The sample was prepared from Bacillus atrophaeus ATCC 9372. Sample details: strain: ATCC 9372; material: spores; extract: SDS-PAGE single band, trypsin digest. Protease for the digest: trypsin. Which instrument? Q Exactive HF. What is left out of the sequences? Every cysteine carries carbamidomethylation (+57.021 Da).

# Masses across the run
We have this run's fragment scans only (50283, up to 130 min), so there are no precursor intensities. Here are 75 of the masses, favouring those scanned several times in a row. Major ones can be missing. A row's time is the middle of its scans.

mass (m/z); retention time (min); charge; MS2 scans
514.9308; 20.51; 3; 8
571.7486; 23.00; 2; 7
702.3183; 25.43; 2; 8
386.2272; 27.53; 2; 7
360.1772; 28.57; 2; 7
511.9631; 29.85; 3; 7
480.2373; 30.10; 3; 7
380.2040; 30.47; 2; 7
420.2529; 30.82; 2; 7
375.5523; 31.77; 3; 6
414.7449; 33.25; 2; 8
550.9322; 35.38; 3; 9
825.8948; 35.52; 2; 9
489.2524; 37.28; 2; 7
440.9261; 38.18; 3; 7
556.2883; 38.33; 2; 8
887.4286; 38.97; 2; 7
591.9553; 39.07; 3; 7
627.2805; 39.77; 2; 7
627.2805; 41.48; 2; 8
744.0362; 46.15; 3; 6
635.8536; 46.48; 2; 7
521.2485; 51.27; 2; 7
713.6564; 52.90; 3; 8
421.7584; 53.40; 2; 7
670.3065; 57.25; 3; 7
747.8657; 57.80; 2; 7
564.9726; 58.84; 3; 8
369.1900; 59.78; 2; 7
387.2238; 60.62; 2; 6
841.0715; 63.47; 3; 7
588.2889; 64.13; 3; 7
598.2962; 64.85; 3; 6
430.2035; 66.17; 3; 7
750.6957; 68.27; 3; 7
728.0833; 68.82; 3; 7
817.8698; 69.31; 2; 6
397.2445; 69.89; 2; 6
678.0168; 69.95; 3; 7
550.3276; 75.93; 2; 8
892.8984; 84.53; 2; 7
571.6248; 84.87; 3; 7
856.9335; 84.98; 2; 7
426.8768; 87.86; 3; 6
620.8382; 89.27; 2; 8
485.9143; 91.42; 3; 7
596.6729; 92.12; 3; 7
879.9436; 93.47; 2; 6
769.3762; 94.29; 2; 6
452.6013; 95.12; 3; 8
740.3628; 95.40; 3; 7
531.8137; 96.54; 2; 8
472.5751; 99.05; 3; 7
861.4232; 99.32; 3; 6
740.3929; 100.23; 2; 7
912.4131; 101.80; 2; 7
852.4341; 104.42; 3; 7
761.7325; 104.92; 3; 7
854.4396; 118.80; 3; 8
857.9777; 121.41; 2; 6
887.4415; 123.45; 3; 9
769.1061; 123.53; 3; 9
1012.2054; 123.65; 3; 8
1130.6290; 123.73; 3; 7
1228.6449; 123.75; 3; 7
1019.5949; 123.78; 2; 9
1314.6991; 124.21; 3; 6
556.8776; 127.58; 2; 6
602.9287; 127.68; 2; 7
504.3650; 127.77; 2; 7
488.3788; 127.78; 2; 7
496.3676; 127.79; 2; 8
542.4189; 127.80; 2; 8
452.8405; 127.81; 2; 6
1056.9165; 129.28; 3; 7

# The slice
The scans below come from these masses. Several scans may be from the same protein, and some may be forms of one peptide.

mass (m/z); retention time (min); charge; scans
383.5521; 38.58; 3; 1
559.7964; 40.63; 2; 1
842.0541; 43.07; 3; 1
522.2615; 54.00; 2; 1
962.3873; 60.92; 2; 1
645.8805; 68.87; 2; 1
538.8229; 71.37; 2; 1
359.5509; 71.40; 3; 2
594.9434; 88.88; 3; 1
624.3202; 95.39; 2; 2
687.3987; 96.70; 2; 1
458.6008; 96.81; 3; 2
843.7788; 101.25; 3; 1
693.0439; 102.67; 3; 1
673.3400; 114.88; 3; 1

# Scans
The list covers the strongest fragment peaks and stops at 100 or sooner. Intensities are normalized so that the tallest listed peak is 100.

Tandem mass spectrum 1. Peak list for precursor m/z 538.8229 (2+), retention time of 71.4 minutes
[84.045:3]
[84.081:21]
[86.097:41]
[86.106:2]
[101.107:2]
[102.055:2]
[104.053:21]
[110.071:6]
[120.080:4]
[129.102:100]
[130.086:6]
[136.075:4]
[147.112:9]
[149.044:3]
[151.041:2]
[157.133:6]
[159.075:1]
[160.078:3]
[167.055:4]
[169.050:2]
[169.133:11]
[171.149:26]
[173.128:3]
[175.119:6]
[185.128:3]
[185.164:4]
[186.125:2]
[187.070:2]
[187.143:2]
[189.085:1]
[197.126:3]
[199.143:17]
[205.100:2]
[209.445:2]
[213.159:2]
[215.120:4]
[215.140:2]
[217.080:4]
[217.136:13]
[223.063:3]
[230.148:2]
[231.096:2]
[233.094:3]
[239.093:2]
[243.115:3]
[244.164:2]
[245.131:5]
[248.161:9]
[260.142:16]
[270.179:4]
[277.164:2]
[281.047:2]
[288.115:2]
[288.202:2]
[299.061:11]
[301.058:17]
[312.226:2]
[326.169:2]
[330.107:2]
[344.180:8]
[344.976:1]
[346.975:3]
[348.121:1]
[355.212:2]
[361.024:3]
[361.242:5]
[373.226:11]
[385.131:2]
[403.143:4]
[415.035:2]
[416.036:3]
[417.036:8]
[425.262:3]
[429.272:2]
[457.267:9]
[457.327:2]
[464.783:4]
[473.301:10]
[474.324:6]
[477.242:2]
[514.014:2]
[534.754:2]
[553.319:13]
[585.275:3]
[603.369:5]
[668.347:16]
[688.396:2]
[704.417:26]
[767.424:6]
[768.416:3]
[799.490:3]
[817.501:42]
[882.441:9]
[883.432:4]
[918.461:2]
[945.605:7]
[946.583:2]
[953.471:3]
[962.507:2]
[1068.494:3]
Candidates:
1. MKITELLTK - confident, 99%
Ion assignments: imm. E-H2O at 84.05 | imm. K-NH3 at 84.08 | imm. L/I at 86.10 | imm. K at 101.11 | imm. E at 102.06 | imm. M at 104.05 | y_1-H2O at 129.10 | y_1-NH3 at 130.09 | y_1 at 147.11 | y_2-H2O at 230.15 | b_2-NH3 at 243.12 | y_2 at 248.16 | b_2 at 260.14 | ITE-H2O internal at 326.17 | ITE internal at 344.18 | b_3-H2O at 355.21 | y_3 at 361.24 | b_3 at 373.23 | ITEL internal at 457.27 | y_8-NH3++ at 464.78 | y_8++ at 473.30 | y_4 at 474.32 | y_5 at 603.37 | y_6 at 704.42 | y_7-H2O at 799.49 | y_7 at 817.50

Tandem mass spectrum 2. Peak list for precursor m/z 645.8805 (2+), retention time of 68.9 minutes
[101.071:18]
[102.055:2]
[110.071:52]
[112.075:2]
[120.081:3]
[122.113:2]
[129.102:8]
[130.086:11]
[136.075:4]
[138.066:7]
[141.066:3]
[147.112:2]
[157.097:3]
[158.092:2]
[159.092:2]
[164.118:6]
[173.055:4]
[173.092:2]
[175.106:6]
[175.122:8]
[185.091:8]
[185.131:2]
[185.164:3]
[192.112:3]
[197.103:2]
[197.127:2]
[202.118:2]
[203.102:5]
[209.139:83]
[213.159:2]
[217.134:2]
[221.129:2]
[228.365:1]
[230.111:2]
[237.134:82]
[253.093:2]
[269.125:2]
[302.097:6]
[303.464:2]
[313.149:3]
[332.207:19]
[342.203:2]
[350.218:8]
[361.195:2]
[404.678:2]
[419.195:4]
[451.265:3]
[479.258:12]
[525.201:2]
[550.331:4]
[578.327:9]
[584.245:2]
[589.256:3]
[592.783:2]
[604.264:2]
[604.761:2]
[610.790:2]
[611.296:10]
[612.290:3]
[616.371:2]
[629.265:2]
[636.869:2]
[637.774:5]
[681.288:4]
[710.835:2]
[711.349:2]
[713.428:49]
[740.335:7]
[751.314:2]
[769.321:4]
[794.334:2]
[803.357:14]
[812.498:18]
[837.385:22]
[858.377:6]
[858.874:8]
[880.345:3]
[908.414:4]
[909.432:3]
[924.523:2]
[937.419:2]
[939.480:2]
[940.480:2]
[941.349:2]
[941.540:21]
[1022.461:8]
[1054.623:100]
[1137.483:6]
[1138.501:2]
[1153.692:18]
Candidates:
1. HVLEVPVTAGIR - confident, 99%
Ion assignments: imm. E at 102.06 | imm. H at 110.07 | y_1-NH3 at 158.09 | TA internal at 173.09 | VL-CO internal at 185.16 | VP internal at 197.13 | a_2 at 209.14 | VL internal at 213.16 | TAG internal at 230.11 | b_2 at 237.13 | b_3-H2O at 332.21 | VLE internal at 342.20 | b_3 at 350.22 | a_4 at 451.27 | b_4 at 479.26 | a_5 at 550.33 | b_5 at 578.33 | y_6 at 616.37 | parent-H2O++ at 636.87 | y_7 at 713.43 | y_8 at 812.50 | y_9 at 941.54 | y_10 at 1054.62 | y_11 at 1153.69
Probable second peptide in the scan: TTQPFSHDNAPESYWR, 3+, precursor 645.96. Ions: b_2 at 203.10 | y_2 at 361.20 | y_4 at 611.30 | y_5 at 740.34 | y_6 at 837.39 | y_8 at 1022.46

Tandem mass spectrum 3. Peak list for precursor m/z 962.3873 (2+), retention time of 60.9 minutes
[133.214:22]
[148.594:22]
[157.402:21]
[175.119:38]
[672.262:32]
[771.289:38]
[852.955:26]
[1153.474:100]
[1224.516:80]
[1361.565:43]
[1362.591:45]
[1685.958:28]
Candidates:
1. GVCDMHAASYDYSYER - probable, 90%
Ion assignments: y_1 at 175.12 | b_7 at 771.29 | y_9 at 1153.47 | y_10 at 1224.52 | y_11 at 1361.57

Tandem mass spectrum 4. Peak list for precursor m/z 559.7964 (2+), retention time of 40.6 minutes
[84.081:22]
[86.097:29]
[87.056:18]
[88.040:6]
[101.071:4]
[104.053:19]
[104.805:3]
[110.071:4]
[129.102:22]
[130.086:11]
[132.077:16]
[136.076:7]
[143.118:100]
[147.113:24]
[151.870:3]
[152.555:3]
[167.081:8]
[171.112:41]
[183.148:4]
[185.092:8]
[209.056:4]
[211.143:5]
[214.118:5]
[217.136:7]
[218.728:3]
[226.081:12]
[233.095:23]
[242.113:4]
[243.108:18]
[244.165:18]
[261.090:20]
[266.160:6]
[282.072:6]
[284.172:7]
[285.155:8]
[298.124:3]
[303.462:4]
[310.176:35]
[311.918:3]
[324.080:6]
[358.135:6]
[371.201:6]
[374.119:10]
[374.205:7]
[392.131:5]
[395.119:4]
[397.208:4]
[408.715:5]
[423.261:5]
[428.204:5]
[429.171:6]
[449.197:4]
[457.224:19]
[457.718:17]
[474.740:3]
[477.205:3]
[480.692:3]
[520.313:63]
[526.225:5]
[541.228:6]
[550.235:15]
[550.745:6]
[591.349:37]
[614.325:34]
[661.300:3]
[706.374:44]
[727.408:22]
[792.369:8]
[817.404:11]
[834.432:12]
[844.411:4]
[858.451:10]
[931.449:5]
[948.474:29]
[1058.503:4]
Candidates:
1. AVNQDAPIYK - confident, 99%
Ion assignments: imm. K-NH3 at 84.08 | imm. L/I at 86.10 | imm. N at 87.06 | imm. D at 88.04 | imm. Q at 101.07 | y_1-H2O at 129.10 | y_1-NH3 at 130.09 | imm. Y at 136.08 | a_2 at 143.12 | y_1 at 147.11 | b_2 at 171.11 | PI-CO internal at 183.15 | PI internal at 211.14 | VN internal at 214.12 | NQ internal at 243.11 | b_3 at 285.16 | y_2 at 310.18 | NQD internal at 358.14 | PIY internal at 374.21 | DAPI internal at 397.21 | y_7-H2O++ at 408.72 | y_3 at 423.26 | NQDA internal at 429.17 | y_8++ at 474.74 | y_4 at 520.31 | y_5 at 591.35 | y_6 at 706.37 | y_7-NH3 at 817.40 | y_7 at 834.43 | y_8-NH3 at 931.45 | y_8 at 948.47

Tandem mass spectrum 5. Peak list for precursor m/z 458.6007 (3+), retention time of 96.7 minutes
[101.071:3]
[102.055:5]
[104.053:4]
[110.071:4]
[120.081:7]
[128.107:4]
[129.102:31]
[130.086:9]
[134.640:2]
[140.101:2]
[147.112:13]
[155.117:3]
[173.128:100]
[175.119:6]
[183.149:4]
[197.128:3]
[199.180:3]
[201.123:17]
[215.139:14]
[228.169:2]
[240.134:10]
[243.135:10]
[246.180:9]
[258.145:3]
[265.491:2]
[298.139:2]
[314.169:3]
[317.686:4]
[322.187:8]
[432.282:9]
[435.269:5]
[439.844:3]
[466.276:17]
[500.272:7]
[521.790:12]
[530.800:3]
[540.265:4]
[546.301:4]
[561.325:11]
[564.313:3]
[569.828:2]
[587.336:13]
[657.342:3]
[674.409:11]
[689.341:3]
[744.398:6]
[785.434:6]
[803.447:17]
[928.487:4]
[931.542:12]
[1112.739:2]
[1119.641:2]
Candidates:
1. SLLEKEIESVVK - confident, 99%
Ion assignments: imm. E at 102.06 | y_1-H2O at 129.10 | y_1-NH3 at 130.09 | y_1 at 147.11 | y_3++ at 173.13 | b_2 at 201.12 | LE-CO internal at 215.14 | y_2-H2O at 228.17 | EK-H2O internal at 240.13 | LE internal at 243.14 | y_2 at 246.18 | EK internal at 258.15 | y_4 at 432.28 | y_8++ at 466.28 | LEKE internal at 500.27 | y_9-H2O++ at 521.79 | y_9++ at 530.80 | y_5 at 561.33 | y_10++ at 587.34 | y_6 at 674.41 | y_7-H2O at 785.43 | y_7 at 803.45 | y_8 at 931.54

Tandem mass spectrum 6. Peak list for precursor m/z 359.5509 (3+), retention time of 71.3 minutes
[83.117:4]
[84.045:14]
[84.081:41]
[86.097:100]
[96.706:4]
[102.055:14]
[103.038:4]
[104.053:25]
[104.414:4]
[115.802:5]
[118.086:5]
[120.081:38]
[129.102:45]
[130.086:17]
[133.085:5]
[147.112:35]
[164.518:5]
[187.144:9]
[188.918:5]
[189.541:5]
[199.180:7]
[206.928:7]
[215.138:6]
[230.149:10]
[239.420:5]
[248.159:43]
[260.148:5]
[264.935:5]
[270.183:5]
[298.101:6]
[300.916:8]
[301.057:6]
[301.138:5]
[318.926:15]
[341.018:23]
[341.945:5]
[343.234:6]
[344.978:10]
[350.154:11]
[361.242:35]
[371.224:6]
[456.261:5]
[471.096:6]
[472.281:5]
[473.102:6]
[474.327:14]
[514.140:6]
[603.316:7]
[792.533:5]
Same neutral mass as scan 1, in a different charge state and at about the same time. Shared peaks include that scan's y_1, y_2, y_3 and y_4.
Candidates:
1. MKITELLTK - confident, 99%
Ion assignments: imm. E-H2O at 84.05 | imm. K-NH3 at 84.08 | imm. L/I at 86.10 | imm. E at 102.06 | imm. M at 104.05 | y_1-H2O at 129.10 | y_1-NH3 at 130.09 | y_1 at 147.11 | IT-CO internal at 187.14 | IT internal at 215.14 | y_2-H2O at 230.15 | y_2 at 248.16 | y_3-H2O at 343.23 | y_3 at 361.24 | b_4-H2O at 456.26 | y_4 at 474.33 | b_5 at 603.32

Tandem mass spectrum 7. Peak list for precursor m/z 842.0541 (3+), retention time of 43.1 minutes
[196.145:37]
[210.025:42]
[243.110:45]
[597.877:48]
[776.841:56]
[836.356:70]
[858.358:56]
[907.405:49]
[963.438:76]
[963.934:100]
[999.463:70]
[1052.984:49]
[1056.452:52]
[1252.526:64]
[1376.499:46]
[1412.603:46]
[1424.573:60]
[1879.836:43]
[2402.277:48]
Candidates:
1. AVNQDAPIYKGN[Deamidated]GGGSSAGSEEAESK - probable, 85%
Ion assignments: NQ internal at 243.11 | y_17++ at 776.84 | y_8 at 836.36 | y_18++ at 858.36 | y_9 at 907.41 | y_20++ at 963.44 | y_20++ 13C at 963.93 | y_22++ at 1056.45 | y_14 at 1252.53 | y_16 at 1424.57

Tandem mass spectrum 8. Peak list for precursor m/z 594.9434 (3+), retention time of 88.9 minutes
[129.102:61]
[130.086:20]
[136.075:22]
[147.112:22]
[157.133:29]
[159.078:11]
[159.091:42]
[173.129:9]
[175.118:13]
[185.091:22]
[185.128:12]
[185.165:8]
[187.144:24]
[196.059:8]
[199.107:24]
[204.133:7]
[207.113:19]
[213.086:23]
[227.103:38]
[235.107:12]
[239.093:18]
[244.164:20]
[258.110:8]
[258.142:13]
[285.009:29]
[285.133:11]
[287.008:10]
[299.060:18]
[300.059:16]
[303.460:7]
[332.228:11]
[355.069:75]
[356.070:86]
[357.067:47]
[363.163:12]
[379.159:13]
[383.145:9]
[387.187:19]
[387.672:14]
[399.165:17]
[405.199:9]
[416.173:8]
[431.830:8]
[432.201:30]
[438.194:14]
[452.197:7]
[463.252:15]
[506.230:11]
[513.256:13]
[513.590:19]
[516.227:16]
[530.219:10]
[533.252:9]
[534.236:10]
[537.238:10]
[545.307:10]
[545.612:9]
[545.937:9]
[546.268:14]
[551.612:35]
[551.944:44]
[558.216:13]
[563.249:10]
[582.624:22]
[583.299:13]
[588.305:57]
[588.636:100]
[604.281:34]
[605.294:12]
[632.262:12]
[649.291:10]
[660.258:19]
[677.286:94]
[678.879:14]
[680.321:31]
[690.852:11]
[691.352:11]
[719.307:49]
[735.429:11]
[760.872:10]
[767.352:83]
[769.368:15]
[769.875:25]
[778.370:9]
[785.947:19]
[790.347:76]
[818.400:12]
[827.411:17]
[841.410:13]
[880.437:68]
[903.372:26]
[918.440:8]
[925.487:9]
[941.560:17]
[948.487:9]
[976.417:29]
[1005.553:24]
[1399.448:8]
Candidates:
1. FFHMNPELSFQEEK - confident, 99%
Ion assignments: y_1-H2O at 129.10 | y_1-NH3 at 130.09 | y_1 at 147.11 | y_2-H2O at 258.14 | SFQ internal at 363.16 | b_6-NH3++ at 379.16 | HMN internal at 383.15 | y_3-H2O at 387.19 | b_6++ at 387.67 | y_3 at 405.20 | FHM internal at 416.17 | b_3 at 432.20 | b_7++ at 452.20 | y_4-NH3 at 516.23 | FHMN internal at 530.22 | y_4 at 533.25 | b_4 at 563.25 | a_5 at 649.29 | b_5-NH3 at 660.26 | b_5 at 677.29 | y_5 at 680.32 | y_6 at 767.35 | y_7 at 880.44 | b_7 at 903.37
Probable second peptide in the scan: DPWADWNER, 2+, precursor 594.76. Ions: y_1 at 175.12 | b_2 at 213.09 | b_3 at 399.17 | y_4 at 604.28 | y_5 at 719.31 | y_6 at 790.35 | y_7 at 976.42

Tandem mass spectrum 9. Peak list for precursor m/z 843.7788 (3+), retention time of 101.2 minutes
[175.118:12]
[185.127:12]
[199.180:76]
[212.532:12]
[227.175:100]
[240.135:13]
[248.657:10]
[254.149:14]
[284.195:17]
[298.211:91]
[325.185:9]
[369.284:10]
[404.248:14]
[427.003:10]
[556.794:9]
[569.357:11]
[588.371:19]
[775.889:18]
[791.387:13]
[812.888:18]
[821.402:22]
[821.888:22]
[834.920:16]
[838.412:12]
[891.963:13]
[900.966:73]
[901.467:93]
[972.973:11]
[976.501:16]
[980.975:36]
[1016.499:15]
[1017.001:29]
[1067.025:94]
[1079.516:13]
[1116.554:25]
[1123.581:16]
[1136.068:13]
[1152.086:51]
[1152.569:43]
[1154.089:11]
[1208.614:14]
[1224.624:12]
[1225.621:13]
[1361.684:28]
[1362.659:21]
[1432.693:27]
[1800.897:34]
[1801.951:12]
Candidates:
1. ILAVTACPTGIAHTFMAADALKEK - confident, 99%
Ion assignments: LA internal at 185.13 | a_2 at 199.18 | b_2 at 227.18 | LAV internal at 284.20 | b_3 at 298.21 | y_3 at 404.25 | b_6 at 569.36 | y_5 at 588.37 | y_17-H2O++ at 891.96 | y_17++ at 900.97 | y_17++ 13C at 901.47 | y_9 at 976.50 | y_18++ at 980.98 | y_19++ at 1016.50 | y_19++ 13C at 1017.00 | y_20++ at 1067.03 | y_21++ at 1116.55 | y_10 at 1123.58 | y_22++ at 1152.09 | y_23++ at 1208.61 | y_11 at 1224.62 | y_11 13C at 1225.62 | y_12 at 1361.68

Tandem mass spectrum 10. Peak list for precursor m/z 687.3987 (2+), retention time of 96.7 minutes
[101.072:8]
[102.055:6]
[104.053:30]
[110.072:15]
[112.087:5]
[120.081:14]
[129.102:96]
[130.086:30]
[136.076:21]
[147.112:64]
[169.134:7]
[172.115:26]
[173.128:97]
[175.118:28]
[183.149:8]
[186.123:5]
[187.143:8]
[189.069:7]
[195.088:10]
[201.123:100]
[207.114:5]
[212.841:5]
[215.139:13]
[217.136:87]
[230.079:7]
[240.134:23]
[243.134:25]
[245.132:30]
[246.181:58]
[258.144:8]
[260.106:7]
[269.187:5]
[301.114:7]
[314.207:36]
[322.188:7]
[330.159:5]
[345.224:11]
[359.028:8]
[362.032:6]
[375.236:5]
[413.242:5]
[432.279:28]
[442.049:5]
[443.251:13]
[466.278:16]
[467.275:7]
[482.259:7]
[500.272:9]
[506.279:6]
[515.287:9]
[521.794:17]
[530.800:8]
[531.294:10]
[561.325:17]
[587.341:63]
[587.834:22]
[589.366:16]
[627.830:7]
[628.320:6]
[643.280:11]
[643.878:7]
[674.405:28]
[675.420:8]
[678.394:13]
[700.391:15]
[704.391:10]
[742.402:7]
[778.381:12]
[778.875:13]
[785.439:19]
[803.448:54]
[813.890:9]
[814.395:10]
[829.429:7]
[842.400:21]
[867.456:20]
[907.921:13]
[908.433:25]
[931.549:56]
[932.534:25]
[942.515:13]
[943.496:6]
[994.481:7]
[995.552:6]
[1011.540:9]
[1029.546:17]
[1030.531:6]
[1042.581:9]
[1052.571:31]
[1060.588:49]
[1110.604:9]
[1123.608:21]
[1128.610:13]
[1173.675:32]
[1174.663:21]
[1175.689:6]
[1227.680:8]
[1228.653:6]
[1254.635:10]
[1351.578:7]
Same neutral mass as scan 5, at another charge and at about the same time. The peaks in common include that scan's y_4, y_5, y_6, y_7, y_8, y_8++, y_9++ and y_10++.
Candidates:
1. SLLEKEIESVVK - confident, 99%
Ion assignments: imm. E at 102.06 | y_1-H2O at 129.10 | y_1-NH3 at 130.09 | y_1 at 147.11 | a_2 at 173.13 | b_2 at 201.12 | LE-CO internal at 215.14 | EK-H2O internal at 240.13 | LE internal at 243.13 | y_2 at 246.18 | EK internal at 258.14 | b_3 at 314.21 | y_4 at 432.28 | b_4 at 443.25 | y_8++ at 466.28 | LEKE internal at 500.27 | b_9-H2O++ at 506.28 | y_9-H2O++ at 521.79 | y_9++ at 530.80 | y_5 at 561.33 | y_10++ at 587.34 | y_11++ at 643.88 | y_6 at 674.41 | parent-H2O++ at 678.39 | b_6 at 700.39 | y_7-H2O at 785.44 | y_7 at 803.45 | y_8 at 931.55 | b_8 at 942.52 | b_9-H2O at 1011.54 | b_9 at 1029.55 | y_9-H2O at 1042.58 | y_9 at 1060.59 | b_10-H2O at 1110.60 | b_10 at 1128.61 | y_10 at 1173.68 | b_11 at 1227.68
Probable second peptide in the scan: MLMGAGDEMAGKYDLTSLR, 3+, precursor 686.99. Ions: y_1 at 175.12 | b_2 at 245.13 | y_3 at 375.24 | y_5 at 589.37 | y_6 at 704.39 | y_7 at 867.46 | y_8 at 995.55 | y_9 at 1052.57 | y_10 at 1123.61

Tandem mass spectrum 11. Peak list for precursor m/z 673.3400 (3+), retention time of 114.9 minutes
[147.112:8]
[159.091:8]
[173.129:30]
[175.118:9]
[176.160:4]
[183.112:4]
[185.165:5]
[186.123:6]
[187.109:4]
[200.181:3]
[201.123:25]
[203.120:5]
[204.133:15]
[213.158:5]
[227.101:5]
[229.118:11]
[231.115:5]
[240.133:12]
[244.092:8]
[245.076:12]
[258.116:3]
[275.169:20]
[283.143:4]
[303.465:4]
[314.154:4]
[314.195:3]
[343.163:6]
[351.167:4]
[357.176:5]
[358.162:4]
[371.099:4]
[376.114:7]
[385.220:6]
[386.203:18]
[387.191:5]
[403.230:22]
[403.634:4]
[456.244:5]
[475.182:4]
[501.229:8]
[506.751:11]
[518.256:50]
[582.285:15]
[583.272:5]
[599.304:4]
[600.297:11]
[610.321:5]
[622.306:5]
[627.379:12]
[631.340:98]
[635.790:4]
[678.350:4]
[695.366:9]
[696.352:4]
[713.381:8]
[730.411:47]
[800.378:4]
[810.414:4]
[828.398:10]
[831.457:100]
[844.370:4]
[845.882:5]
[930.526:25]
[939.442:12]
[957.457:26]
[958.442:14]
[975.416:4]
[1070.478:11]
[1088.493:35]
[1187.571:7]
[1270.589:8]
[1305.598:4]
Candidates:
1. EKENVIDEMVTVLDQAGK - confident, 99%
Ion assignments: y_1 at 147.11 | VT-CO internal at 173.13 | VT-H2O internal at 183.11 | VI-CO internal at 185.17 | y_2-H2O at 186.12 | y_2-NH3 at 187.11 | VT internal at 201.12 | MV-CO internal at 203.12 | y_2 at 204.13 | VI internal at 213.16 | ID internal at 229.12 | MV internal at 231.12 | b_2-H2O at 240.13 | EN internal at 244.09 | DE internal at 245.08 | y_3 at 275.17 | ENV internal at 343.16 | LDQ internal at 357.18 | IDE internal at 358.16 | DEM internal at 376.11 | y_4-H2O at 385.22 | y_4-NH3 at 386.20 | b_3 at 387.19 | y_4 at 403.23 | ENVI internal at 456.24 | DEMV internal at 475.18 | b_4 at 501.23 | y_5 at 518.26 | b_5-H2O at 582.29 | b_5-NH3 at 583.27 | b_5 at 600.30 | y_6 at 631.34 | b_6-H2O at 695.37 | b_6-NH3 at 696.35 | b_6 at 713.38 | y_7 at 730.41 | b_7 at 828.40 | y_8 at 831.46 | y_9 at 930.53 | b_8-H2O at 939.44 | b_8 at 957.46 | b_9-H2O at 1070.48 | b_9 at 1088.49 | b_10 at 1187.57 | b_11-H2O at 1270.59

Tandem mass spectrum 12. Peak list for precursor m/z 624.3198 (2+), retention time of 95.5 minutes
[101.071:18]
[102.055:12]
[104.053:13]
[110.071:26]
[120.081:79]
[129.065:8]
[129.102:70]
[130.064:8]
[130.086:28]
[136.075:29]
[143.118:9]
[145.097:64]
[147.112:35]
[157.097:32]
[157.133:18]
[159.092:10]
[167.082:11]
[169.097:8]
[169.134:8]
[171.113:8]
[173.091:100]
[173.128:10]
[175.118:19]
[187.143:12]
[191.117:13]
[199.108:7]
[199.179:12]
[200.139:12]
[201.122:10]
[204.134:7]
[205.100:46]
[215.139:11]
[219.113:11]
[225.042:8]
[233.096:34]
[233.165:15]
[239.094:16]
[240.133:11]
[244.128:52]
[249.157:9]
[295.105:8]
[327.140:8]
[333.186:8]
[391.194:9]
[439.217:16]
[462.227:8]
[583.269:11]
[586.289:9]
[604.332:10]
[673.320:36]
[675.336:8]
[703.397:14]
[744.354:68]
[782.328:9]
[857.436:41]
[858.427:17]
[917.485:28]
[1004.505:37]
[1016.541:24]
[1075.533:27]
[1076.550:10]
Candidates:
1. TAAFIASFYEK - confident, 99%
Ion assignments: imm. E at 102.06 | imm. F at 120.08 | y_1-H2O at 129.10 | y_1-NH3 at 130.09 | imm. Y at 136.08 | a_2 at 145.10 | y_1 at 147.11 | b_2 at 173.09 | AF-CO internal at 191.12 | AF internal at 219.11 | b_3 at 244.13 | b_4 at 391.19 | y_3 at 439.22 | y_4 at 586.29 | y_5 at 673.32 | y_6 at 744.35 | y_7 at 857.44 | y_8 at 1004.51 | y_9 at 1075.53

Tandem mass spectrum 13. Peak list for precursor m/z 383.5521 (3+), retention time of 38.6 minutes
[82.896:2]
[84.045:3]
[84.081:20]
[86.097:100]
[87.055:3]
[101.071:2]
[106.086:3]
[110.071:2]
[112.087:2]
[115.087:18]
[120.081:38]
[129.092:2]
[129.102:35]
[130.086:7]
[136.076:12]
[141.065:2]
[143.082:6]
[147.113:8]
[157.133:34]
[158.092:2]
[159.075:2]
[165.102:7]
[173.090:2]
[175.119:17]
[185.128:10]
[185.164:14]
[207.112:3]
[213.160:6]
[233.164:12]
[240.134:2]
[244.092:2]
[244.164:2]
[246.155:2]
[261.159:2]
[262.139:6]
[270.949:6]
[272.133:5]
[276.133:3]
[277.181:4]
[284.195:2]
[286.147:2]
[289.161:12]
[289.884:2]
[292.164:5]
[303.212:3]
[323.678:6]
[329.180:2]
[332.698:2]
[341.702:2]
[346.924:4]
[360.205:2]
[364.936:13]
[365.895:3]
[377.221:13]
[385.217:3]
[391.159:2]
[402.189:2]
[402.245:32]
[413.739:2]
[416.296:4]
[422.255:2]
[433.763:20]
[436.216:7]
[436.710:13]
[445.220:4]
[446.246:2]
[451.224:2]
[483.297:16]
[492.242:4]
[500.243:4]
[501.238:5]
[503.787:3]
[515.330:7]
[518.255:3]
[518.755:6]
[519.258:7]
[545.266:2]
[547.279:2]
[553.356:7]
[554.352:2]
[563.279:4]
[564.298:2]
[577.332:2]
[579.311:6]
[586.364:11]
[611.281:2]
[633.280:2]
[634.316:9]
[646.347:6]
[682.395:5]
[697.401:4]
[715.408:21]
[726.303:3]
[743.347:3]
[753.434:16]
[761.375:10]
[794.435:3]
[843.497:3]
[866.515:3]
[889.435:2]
Candidates:
1. AAYKEAILNR - confident, 99%
Ion assignments: imm. E-H2O at 84.05 | imm. K-NH3 at 84.08 | imm. L/I at 86.10 | imm. N at 87.06 | imm. R-NH3 at 112.09 | a_2 at 115.09 | imm. Y at 136.08 | b_2 at 143.08 | y_1-NH3 at 158.09 | y_1 at 175.12 | y_2-NH3 at 272.13 | y_2 at 289.16 | KEA internal at 329.18 | y_3-NH3 at 385.22 | y_3 at 402.25 | y_7-NH3++ at 413.74 | y_7++ at 422.26 | AYKE internal at 492.24 | y_8++ at 503.79 | y_4 at 515.33 | b_5-H2O at 545.27 | b_5 at 563.28 | y_5 at 586.36 | b_6 at 634.32 | y_6-H2O at 697.40 | y_6 at 715.41 | y_7 at 843.50
Probable second peptide in the scan: AIVLAEHLKR, 3+, precursor 383.91. Ions: b_2 at 185.13 | b_3 at 284.20 | y_2 at 303.21 | y_3 at 416.30 | y_4 at 553.36 | y_5 at 682.40 | y_6 at 753.43 | y_7 at 866.52

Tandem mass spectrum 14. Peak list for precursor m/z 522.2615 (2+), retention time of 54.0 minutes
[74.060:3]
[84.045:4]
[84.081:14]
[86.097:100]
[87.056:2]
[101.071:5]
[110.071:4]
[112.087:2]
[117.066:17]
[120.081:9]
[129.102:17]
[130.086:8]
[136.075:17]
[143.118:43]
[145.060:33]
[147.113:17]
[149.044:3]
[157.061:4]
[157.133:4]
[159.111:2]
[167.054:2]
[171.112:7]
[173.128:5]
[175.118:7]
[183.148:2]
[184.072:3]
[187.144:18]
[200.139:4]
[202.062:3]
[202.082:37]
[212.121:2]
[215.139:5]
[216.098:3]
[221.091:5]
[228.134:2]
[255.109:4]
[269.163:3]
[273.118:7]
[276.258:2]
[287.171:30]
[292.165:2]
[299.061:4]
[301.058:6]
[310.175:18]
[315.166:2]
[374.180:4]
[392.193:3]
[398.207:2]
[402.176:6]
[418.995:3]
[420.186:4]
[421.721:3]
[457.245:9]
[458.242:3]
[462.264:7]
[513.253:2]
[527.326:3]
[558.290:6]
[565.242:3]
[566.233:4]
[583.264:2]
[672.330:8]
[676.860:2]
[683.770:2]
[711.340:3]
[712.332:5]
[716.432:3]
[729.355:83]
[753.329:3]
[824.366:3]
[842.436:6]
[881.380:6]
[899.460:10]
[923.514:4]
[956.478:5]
Candidates:
1. SGGIGNTFYK - confident, 99%
Ion assignments: imm. T at 74.06 | imm. K-NH3 at 84.08 | imm. L/I at 86.10 | imm. N at 87.06 | a_2 at 117.07 | imm. F at 120.08 | y_1-H2O at 129.10 | y_1-NH3 at 130.09 | imm. Y at 136.08 | GI-CO internal at 143.12 | b_2 at 145.06 | y_1 at 147.11 | GI internal at 171.11 | b_3-H2O at 184.07 | b_3 at 202.08 | NT internal at 216.10 | GGI internal at 228.13 | GNT-H2O internal at 255.11 | GNT internal at 273.12 | a_4 at 287.17 | y_2-H2O at 292.17 | y_2 at 310.18 | b_4 at 315.17 | GNTF internal at 420.19 | y_7++ at 421.72 | y_3 at 457.25 | parent-H2O++ at 513.25 | y_4 at 558.29 | y_5 at 672.33 | y_6-H2O at 711.34 | y_6-NH3 at 712.33 | y_6 at 729.36 | y_7 at 842.44 | y_8 at 899.46 | y_9 at 956.48

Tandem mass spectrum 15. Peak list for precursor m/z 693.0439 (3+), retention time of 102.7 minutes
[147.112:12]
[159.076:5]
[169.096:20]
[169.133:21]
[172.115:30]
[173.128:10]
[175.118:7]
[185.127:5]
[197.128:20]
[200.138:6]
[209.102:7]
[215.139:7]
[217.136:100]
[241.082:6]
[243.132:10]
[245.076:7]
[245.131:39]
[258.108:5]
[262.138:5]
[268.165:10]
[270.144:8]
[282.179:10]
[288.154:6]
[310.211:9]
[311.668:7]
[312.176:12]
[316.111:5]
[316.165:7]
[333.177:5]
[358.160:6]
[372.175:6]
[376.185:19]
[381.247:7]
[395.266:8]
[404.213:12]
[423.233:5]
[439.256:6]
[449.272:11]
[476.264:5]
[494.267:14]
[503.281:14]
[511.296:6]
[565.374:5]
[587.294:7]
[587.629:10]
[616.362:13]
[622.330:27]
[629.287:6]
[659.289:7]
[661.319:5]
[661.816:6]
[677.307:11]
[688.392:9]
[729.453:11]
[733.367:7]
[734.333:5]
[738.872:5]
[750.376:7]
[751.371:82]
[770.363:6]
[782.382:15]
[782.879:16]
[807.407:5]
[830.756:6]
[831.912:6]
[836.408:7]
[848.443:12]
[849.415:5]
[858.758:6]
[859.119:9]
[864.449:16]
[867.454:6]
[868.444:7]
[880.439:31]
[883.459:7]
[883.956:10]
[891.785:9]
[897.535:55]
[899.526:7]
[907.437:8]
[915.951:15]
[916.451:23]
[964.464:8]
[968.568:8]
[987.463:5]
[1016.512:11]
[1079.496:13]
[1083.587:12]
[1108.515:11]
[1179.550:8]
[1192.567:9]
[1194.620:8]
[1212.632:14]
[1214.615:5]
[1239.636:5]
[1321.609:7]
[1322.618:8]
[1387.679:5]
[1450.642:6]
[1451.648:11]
Candidates:
1. HALTAQEIEDAPAIIVAADK with an M+1 precursor - probable, 90%
Ion assignments: y_1 at 147.11 | b_2 at 209.10 | AAD internal at 258.11 | y_2 at 262.14 | PAI internal at 282.18 | b_6++ at 311.67 | EDA internal at 316.11 | y_3 at 333.18 | IED internal at 358.16 | EIE internal at 372.18 | b_7++ at 376.19 | PAII internal at 395.27 | y_4 at 404.21 | b_4 at 423.23 | y_9++ at 449.27 | b_5-H2O at 476.26 | b_5 at 494.27 | y_5 at 503.28 | y_6 at 616.36 | b_6 at 622.33 | y_7 at 729.45 | b_7-H2O at 733.37 | b_7-NH3 at 734.33 | b_7 at 751.37 | b_8 at 864.45 | y_9 at 897.54 | y_10 at 968.57 | y_11 at 1083.59 | b_10 at 1108.52 | b_11 at 1179.55 | y_12-H2O at 1194.62 | y_12 at 1212.63

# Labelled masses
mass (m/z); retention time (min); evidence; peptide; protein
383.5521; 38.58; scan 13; AAYKEAILNR; PTS fructose transporter subunit IIA (A0ABM5LVH5)
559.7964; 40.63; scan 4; AVNQDAPIYK; PTS fructose transporter subunit IIA (A0ABM5LVH5)
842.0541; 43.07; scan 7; AVNQDAPIYKGN[Deamidated]GGGSSAGSEEAESK; PTS fructose transporter subunit IIA (A0ABM5LVH5)
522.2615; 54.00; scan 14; SGGIGNTFYK; PTS fructose transporter subunit IIA (A0ABM5LVH5)
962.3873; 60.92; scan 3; GVCDMHAASYDYSYER; Amidohydrolase (A0ABN3Z694)
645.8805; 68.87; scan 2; HVLEVPVTAGIR; PTS fructose transporter subunit IIA (A0ABM5LVH5)
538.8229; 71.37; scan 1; MKITELLTK; PTS fructose transporter subunit IIA (A0ABM5LVH5)
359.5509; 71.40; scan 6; MKITELLTK; PTS fructose transporter subunit IIA (A0ABM5LVH5)
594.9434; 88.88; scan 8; FFHMNPELSFQEEK; Amidohydrolase (A0ABN3Z694)
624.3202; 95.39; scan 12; TAAFIASFYEK; Amidohydrolase (A0ABN3Z694)
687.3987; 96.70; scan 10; SLLEKEIESVVK; Amidohydrolase (A0ABN3Z694)
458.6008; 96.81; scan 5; SLLEKEIESVVK; Amidohydrolase (A0ABN3Z694)
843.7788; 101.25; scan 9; ILAVTACPTGIAHTFMAADALKEK; PTS fructose transporter subunit IIA (A0ABM5LVH5)
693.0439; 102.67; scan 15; HALTAQEIEDAPAIIVAADK with an M+1 precursor; PTS fructose transporter subunit IIA (A0ABM5LVH5)
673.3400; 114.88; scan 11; EKENVIDEMVTVLDQAGK; PTS fructose transporter subunit IIA (A0ABM5LVH5)

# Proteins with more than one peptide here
- Scans 1, 2, 4, 6, 7, 9, 11, 13, 14 and 15: 9 peptides of PTS fructose transporter subunit IIA (BATR1942_04965, A0ABM5LVH5). These scans cover residues 1-9, 20-37, 42-51, 171-194, 214-233, 244-255, 264-289 and 292-301 of its 633 residues.
- Scans 3, 5, 8, 10 and 12: 4 peptides of Amidohydrolase (BATR1942_02665, A0ABN3Z694). These scans cover residues 27-51 and 273-300 of its 396 residues.